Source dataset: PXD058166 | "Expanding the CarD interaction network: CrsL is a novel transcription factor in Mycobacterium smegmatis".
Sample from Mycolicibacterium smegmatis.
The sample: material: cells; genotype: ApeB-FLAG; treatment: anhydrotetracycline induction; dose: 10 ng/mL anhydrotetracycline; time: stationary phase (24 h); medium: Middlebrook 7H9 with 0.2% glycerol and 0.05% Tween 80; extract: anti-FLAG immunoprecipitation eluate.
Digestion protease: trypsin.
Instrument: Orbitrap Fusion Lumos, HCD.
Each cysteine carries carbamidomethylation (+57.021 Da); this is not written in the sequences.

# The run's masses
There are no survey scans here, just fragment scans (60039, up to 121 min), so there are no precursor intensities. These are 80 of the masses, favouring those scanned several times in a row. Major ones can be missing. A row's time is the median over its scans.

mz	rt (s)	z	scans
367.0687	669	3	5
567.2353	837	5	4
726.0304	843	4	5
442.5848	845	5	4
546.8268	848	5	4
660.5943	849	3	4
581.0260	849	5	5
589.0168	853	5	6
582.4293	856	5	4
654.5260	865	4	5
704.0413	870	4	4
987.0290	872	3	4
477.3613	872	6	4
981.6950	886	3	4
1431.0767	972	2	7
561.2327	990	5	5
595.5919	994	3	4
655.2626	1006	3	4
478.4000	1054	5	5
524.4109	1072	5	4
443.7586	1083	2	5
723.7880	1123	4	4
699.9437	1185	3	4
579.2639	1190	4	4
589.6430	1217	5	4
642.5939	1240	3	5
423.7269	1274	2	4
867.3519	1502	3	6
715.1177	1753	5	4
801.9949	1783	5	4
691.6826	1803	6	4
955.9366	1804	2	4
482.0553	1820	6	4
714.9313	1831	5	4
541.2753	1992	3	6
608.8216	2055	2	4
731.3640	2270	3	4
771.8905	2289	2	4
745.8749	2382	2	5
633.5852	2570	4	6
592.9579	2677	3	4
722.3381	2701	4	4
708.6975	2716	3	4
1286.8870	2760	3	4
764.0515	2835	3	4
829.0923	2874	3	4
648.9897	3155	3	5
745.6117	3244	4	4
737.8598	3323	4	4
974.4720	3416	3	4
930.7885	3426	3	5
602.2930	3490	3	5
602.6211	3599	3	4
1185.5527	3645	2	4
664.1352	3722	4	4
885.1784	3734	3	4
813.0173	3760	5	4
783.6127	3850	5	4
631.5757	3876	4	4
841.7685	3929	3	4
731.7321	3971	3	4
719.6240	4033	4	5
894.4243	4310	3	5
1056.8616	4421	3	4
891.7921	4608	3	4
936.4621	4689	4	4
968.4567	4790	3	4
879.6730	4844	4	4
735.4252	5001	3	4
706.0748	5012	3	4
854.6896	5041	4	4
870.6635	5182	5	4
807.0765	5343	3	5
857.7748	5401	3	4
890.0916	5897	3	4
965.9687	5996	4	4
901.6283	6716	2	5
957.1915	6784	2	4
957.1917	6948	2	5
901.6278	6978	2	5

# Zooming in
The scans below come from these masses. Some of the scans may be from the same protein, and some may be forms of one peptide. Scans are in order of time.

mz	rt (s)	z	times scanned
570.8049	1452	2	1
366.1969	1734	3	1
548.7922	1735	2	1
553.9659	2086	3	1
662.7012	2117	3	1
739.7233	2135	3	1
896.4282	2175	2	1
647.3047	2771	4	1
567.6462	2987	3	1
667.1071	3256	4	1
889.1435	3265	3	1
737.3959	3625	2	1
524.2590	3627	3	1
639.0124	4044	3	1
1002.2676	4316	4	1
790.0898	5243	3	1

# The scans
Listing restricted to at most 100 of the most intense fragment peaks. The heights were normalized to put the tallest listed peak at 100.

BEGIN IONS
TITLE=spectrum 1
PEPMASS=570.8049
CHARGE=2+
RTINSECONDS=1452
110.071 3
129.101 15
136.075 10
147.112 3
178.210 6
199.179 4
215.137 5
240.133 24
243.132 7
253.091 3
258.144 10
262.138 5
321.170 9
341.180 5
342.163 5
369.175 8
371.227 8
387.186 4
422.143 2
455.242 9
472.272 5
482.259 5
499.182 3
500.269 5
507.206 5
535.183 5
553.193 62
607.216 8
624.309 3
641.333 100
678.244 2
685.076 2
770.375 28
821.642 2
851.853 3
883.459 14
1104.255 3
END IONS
Proposed peptide: GSILEPSNAPR
Confidence: fairly confident, 90%
Assignments:
y6	641.333
y6++	321.170
y7	770.375
y8	883.459
b3	258.144
b4	371.227
b5	500.269
y6-NH3	624.309
b3-H2O	240.133
b5-H2O	482.259
a5	472.272
internal LE-CO	215.137
internal LE	243.132

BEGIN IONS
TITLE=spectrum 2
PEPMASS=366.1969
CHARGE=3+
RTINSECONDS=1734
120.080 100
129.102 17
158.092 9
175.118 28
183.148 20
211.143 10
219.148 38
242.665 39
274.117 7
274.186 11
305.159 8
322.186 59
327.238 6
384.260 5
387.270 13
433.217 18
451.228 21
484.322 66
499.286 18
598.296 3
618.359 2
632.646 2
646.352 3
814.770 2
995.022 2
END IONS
Proposed peptide: KVVGDFEFR
Confidence: confident, 99%
Assignments:
y1	175.118
y2	322.186
y3	451.228
y4	598.296
b3	327.238
b4	384.260
b5	499.286
b6	646.352
y1-NH3	158.092
y2-NH3	305.159
y3-H2O	433.217
b2-NH3	211.143
a6	618.359
imm(F)	120.080

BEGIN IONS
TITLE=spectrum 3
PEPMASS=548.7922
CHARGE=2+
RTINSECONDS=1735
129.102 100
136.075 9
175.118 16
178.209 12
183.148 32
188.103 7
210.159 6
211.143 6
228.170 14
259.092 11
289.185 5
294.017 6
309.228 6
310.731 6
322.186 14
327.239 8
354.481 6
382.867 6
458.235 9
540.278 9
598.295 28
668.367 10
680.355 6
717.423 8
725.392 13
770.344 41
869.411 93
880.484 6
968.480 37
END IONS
The same neutral mass as scan 2, at another charge and at about the same time. Recurring here: scan 2's b3, y1, y2 and y4.
Proposed peptide: KVVGDFEFR
Confidence: confident, 99%
Assignments:
y1	175.118
y2	322.186
y4	598.295
y6	770.344
y7	869.411
y8	968.480
b2	228.170
b3	327.239
b2-H2O	210.159
b2-NH3	211.143
b3-H2O	309.228
precursor-NH3++	540.278

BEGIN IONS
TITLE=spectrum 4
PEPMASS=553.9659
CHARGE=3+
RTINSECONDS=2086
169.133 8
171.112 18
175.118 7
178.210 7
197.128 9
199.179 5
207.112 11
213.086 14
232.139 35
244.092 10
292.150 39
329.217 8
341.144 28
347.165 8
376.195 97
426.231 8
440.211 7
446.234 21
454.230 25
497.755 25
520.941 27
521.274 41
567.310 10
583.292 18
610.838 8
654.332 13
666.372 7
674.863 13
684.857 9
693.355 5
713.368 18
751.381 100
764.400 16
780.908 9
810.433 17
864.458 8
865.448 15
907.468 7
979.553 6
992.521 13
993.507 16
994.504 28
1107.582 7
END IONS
Proposed peptide: VPDQLISGVPAHVDGR
Confidence: confident, 99%
Assignments:
y1	175.118
y2	232.139
y3	347.165
y4	446.234
y5	583.292
y5++	292.150
y6	654.332
y7	751.381
y7++	376.195
y9	907.468
y10	994.504
y10++	497.755
y11	1107.582
y12++	610.838
y13++	674.863
y15++	780.908
y15+++	520.941
b2	197.128
b4	440.211
b8	810.433
a2	169.133
internal PD	213.086
internal DQ	244.092
internal PDQ	341.144
internal PDQL	454.230
internal PDQLI	567.310
y15+++ iso1	521.274

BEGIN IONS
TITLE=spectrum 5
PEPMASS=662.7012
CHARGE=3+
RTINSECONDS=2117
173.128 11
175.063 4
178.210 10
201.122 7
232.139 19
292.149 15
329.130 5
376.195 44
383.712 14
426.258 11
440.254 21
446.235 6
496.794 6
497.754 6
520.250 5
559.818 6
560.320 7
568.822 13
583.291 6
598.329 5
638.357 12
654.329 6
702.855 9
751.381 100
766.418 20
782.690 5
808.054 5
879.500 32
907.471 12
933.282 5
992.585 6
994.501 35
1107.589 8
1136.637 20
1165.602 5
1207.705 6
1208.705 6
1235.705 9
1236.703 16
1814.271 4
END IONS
Relative to scan 4, the neutral mass is about 326.21 Da heavier. The peaks in common include that scan's y5++, y6, y7, y7++, y9, y10, y10++ and y11. Moved by the same mass: scan 4's b4 to 766.418 (b7 here), b8 to 1136.637 (b11 here).
Proposed peptide: LGRVPDQLISGVPAHVDGR
Confidence: confident, 99%
Assignments:
y2	232.139
y4	446.235
y5	583.291
y5++	292.149
y6	654.329
y7	751.381
y7++	376.195
y9	907.471
y10	994.501
y10++	497.754
y11	1107.589
b6	638.357
b7	766.418
b7++	383.712
b8	879.500
b8++	440.254
b9	992.585
b9++	496.794
b11	1136.637
b11++	568.822
b12	1235.705
b11-H2O++	559.818
a12	1207.705
internal IS-CO	173.128
internal IS	201.122
internal PAHVD	520.250
b11-H2O++ iso1	560.320
a12 iso1	1208.705

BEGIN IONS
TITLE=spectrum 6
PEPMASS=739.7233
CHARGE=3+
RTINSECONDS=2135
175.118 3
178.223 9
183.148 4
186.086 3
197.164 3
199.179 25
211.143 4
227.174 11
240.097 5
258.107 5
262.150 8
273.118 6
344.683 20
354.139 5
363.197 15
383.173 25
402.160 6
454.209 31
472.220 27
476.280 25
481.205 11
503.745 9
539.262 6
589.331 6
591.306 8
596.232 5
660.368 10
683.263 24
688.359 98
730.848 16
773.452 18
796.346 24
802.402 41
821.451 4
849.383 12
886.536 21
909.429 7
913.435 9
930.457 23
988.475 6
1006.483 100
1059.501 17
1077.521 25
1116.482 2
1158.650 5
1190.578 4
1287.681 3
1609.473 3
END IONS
Proposed peptide: IIAKEFALSGQEQNPDLTSR
Confidence: confident, 99%
Assignments:
y1	175.118
y2	262.150
y3	363.197
y4	476.280
y5	591.306
y6	688.359
y6++	344.683
y7	802.402
y8	930.457
y9	1059.501
b2	227.174
b7	773.452
b8	886.536
b11	1158.650
b12	1287.681
y8-NH3	913.435
a2	199.179
internal GQ	186.086
internal QE-H2O	240.097
internal QE	258.107
internal SGQ	273.118
internal SGQE	402.160

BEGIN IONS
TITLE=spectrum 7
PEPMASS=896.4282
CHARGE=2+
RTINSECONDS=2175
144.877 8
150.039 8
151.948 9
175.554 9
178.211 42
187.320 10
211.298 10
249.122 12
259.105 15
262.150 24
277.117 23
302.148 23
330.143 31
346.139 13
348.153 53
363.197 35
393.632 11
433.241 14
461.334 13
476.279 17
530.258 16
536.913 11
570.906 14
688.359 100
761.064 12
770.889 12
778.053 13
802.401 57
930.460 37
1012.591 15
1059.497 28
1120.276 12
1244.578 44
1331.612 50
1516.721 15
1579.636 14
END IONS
Against scan 6, the neutral mass is about 425.31 Da lighter. Recurring here: that scan's y2, y3, y4, y6, y7, y8 and y9. Moved by the same mass: scan 6's b7 to 348.153 (b3 here).
Proposed peptide: EFALSGQEQNPDLTSR
Confidence: confident, 99%
Assignments:
y2	262.150
y3	363.197
y4	476.279
y6	688.359
y7	802.401
y8	930.460
y9	1059.497
y9++	530.258
y11	1244.578
y12	1331.612
b2	277.117
b3	348.153
b2-H2O	259.105
b3-H2O	330.143
a2	249.122

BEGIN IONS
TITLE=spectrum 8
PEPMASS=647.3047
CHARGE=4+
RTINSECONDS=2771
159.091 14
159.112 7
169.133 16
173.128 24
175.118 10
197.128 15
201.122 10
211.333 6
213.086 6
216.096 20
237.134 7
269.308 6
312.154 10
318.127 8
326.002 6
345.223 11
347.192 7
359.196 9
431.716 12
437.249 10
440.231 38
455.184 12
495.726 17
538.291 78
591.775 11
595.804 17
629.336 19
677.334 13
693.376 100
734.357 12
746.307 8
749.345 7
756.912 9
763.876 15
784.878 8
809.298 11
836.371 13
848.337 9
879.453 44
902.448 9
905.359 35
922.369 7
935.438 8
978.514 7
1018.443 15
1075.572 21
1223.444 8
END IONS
Proposed peptide: MWHYTEGITNYDPVWPNHGIR
Confidence: confident, 99%
Assignments:
y1	175.118
y3	345.223
y6	693.376
y6++	347.192
y7	879.453
y7++	440.231
y8	978.514
y9	1075.572
y9++	538.291
y9+++	359.196
y10++	595.804
y11++	677.334
y12++	734.357
y13++	784.878
b2	318.127
b3	455.184
b6	848.337
b7	905.359
b8	1018.443
y7-NH3++	431.716
internal PV-CO	169.133
internal PV	197.128
internal DP	213.086
internal TN	216.096
internal DPV	312.154
imm(W)	159.091

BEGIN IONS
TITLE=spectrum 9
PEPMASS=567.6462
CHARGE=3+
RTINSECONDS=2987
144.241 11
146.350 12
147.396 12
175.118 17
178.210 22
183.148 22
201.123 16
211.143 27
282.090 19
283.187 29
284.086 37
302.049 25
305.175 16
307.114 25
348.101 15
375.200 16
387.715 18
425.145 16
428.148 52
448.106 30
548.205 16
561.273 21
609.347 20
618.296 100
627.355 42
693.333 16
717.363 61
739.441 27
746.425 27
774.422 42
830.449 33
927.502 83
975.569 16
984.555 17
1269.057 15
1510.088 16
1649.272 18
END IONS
Proposed peptide: ARGLQTFPLVGWAER
Confidence: confident, 99%
Assignments:
y1	175.118
y3	375.200
y4	561.273
y5	618.296
y6	717.363
y7	830.449
y8	927.502
b6	627.355
b7	774.422
b7++	387.715
b9	984.555
b6-H2O	609.347
b6-H2O++	305.175
a7	746.425
internal PL-CO	183.148
internal PL	211.143

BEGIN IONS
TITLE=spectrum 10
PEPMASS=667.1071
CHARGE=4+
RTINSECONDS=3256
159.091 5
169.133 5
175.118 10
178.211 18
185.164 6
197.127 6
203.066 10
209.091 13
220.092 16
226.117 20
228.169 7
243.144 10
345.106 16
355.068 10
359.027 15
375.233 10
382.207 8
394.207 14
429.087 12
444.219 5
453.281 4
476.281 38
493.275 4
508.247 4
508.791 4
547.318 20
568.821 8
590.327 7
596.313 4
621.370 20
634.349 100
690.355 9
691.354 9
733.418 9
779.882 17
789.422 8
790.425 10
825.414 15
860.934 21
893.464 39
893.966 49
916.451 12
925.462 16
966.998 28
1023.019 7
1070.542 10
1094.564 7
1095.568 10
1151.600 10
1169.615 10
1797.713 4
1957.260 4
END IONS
Proposed peptide: VKPGAPAPVQAFVDHGVDFVSATSLR
Confidence: confident, 99%
Assignments:
y1	175.118
y3	375.233
y4	476.281
y5	547.318
y6	634.349
y7	733.418
y11	1151.600
y15++	825.414
y16++	860.934
y19++	1023.019
b2	228.169
b5	453.281
b7	621.370
b11++	508.791
b18++	893.464
b19++	966.998
b22++	1095.568
y17-NH3++	916.451
internal PV-CO	169.133
internal PV	197.127
internal PGA	226.117
internal PGAPA	394.207
internal PAPVQ	493.275
b18++ iso1	893.966

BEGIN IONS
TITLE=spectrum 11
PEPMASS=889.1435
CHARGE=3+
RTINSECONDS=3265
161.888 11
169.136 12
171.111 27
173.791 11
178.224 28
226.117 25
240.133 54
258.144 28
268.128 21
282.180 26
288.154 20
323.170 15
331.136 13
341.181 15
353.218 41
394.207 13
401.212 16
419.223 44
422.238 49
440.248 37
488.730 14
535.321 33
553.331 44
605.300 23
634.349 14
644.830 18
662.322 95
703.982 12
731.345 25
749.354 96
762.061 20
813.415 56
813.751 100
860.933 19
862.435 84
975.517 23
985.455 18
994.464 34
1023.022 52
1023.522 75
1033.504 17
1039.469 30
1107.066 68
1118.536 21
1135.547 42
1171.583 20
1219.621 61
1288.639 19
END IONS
The same neutral mass as scan 10, in a different charge state and at about the same time. Recurring here: that scan's y6, y16++ and y19++.
Proposed peptide: VKPGAPAPVQAFVDHGVDFVSATSLR
Confidence: tentative, 60%
Assignments:
y6	634.349
y12++	644.830
y16++	860.933
y19++	1023.022
y21++	1107.066
y24++	1219.621
y24+++	813.415
y24+++ iso1	813.751
y19++ iso1	1023.522
Probably mixed in: VASISLPTSCASAGTQCLISGWGNTK (3+, m/z 889.44): b2 171.111, b3 258.144, y4 419.223, y5 605.300, y6 662.322, y7 749.354, y8 862.435, y9 975.517, y10 1135.547

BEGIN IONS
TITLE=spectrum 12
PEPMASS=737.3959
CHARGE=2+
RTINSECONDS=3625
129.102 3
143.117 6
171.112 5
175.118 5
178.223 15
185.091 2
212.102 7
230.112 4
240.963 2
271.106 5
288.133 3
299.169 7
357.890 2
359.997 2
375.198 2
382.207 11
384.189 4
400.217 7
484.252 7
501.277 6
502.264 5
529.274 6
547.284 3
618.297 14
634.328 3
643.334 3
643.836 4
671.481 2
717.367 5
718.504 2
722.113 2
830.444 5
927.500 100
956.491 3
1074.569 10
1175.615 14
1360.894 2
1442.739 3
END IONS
Relative to scan 9, this peptide measures about 227.14 Da lighter. Recurring here: that scan's y1, y3, y5, y6, y7 and y8. Moved by the same mass: that scan's b6 to 400.217 (b4 here), b7 to 547.284 (b5 here).
Proposed peptide: GLQTFPLVGWAER
Confidence: confident, 99%
Assignments:
y1	175.118
y3	375.198
y5	618.297
y6	717.367
y7	830.444
y8	927.500
y9	1074.569
y10	1175.615
b2	171.112
b3	299.169
b4	400.217
b5	547.284
y11-H2O++	643.334
b4-H2O	382.207
b5-H2O	529.274
a2	143.117
internal QT-H2O	212.102
internal QT	230.112
y11-H2O++ iso1	643.836

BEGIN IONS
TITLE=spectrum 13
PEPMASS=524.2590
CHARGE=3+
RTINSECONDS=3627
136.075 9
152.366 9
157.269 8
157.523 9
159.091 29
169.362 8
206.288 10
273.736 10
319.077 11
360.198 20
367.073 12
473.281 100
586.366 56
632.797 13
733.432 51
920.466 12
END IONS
Proposed peptide: SGQDYTWFILNAR
Confidence: fairly confident, 90%
Assignments:
y3	360.198
y4	473.281
y5	586.366
y6	733.432
imm(Y)	136.075
imm(W)	159.091

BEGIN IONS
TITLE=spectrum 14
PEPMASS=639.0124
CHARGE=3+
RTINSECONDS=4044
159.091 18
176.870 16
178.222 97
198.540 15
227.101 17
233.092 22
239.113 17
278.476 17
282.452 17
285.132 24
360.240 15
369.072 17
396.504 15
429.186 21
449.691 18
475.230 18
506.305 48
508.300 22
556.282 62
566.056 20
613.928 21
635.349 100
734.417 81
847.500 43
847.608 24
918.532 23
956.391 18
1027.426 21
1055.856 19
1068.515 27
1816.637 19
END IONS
Proposed peptide: FHITWGTGPALVEIFAR
Confidence: fairly confident, 90%
Assignments:
y4	506.305
y5	635.349
y6	734.417
y7	847.500
y8	918.532
y9++	508.300
b2	285.132
b10	1068.515
imm(W)	159.091

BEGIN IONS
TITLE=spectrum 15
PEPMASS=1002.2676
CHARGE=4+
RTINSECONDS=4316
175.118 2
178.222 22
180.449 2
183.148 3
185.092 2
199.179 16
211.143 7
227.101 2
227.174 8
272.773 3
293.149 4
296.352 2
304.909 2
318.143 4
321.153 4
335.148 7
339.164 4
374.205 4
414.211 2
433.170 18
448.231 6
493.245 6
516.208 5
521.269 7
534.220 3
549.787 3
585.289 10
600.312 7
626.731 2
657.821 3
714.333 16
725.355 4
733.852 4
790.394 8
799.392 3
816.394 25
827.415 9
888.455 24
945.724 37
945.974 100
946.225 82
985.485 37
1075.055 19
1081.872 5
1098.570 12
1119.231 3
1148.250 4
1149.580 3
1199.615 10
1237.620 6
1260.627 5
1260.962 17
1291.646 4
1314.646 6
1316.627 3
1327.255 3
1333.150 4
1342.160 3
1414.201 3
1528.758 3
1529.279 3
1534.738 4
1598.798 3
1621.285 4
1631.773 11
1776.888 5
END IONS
Proposed peptide: ILPGPSSLWLDANGDRLPVPLYPGYDTLGTLEHICR
Confidence: fairly confident, 90%
Assignments:
y1	175.118
y2	335.148
y3	448.231
y4	585.289
y4++	293.149
y5	714.333
y6	827.415
y6++	414.211
y8	985.485
y8++	493.245
y9	1098.570
y9++	549.787
y10	1199.615
y10++	600.312
y11	1314.646
y11++	657.821
y13	1534.738
y14	1631.773
y14++	816.394
y25++	1414.201
y34+++	1260.627
y34++++	945.724
b2	227.174
a2	199.179
internal LP-CO	183.148
internal PS	185.092
internal LP	211.143
internal YPG	318.143
internal PGPS	339.164
internal PLY	374.205
internal PGYD	433.170
internal PGYDT	534.220
y34++++ iso1	945.974
y34++++ iso2	946.225
y34+++ iso1	1260.962

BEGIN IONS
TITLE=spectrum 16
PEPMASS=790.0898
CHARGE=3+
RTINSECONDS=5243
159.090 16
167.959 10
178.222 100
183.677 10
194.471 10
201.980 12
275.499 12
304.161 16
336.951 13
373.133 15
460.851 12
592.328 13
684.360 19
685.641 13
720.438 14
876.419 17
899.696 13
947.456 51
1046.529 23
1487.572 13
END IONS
Proposed peptide: ADADVIVVGAGLAGLVAACELVER
Confidence: fairly confident, 90%
Assignments:
y2	304.161
y7	876.419
y8	947.456
y9	1046.529
b4	373.133
b7	684.360

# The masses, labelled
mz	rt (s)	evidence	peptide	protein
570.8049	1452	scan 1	GSILEPSNAPR	MSMEG_5835
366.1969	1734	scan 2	KVVGDFEFR	MSMEG_5835
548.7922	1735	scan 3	KVVGDFEFR	MSMEG_5835
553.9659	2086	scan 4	VPDQLISGVPAHVDGR	MSMEG_5835
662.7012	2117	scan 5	LGRVPDQLISGVPAHVDGR	MSMEG_5835
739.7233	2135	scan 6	IIAKEFALSGQEQNPDLTSR	MSMEG_5835
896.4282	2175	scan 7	EFALSGQEQNPDLTSR	MSMEG_5835
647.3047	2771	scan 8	MWHYTEGITNYDPVWPNHGIR	MSMEG_5835
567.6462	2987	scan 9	ARGLQTFPLVGWAER	MSMEG_5835
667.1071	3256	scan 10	VKPGAPAPVQAFVDHGVDFVSATSLR	MSMEG_5835
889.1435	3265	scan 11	VKPGAPAPVQAFVDHGVDFVSATSLR (uncertain)	MSMEG_5835, if the peptide is right
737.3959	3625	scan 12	GLQTFPLVGWAER	MSMEG_5835
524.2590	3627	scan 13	SGQDYTWFILNAR	MSMEG_5835
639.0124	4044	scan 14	FHITWGTGPALVEIFAR	MSMEG_5835
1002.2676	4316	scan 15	ILPGPSSLWLDANGDRLPVPLYPGYDTLGTLEHICR	MSMEG_5835
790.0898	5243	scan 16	ADADVIVVGAGLAGLVAACELVER	MSMEG_5835

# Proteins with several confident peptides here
- Scans 1, 2, 3, 4, 5, 6, 7, 8, 9, 10, 12, 13, 14, 15 and 16: 14 peptides of KsdD-like steroid dehydrogenase MSMEG_5835 (MSMEG_5835, A0R4H4). These scans cover residues 2-25, 110-124, 139-155, 186-196, 203-211, 237-255, 273-362 and 371-396 of its 547 residues. Scan 11 may belong here too.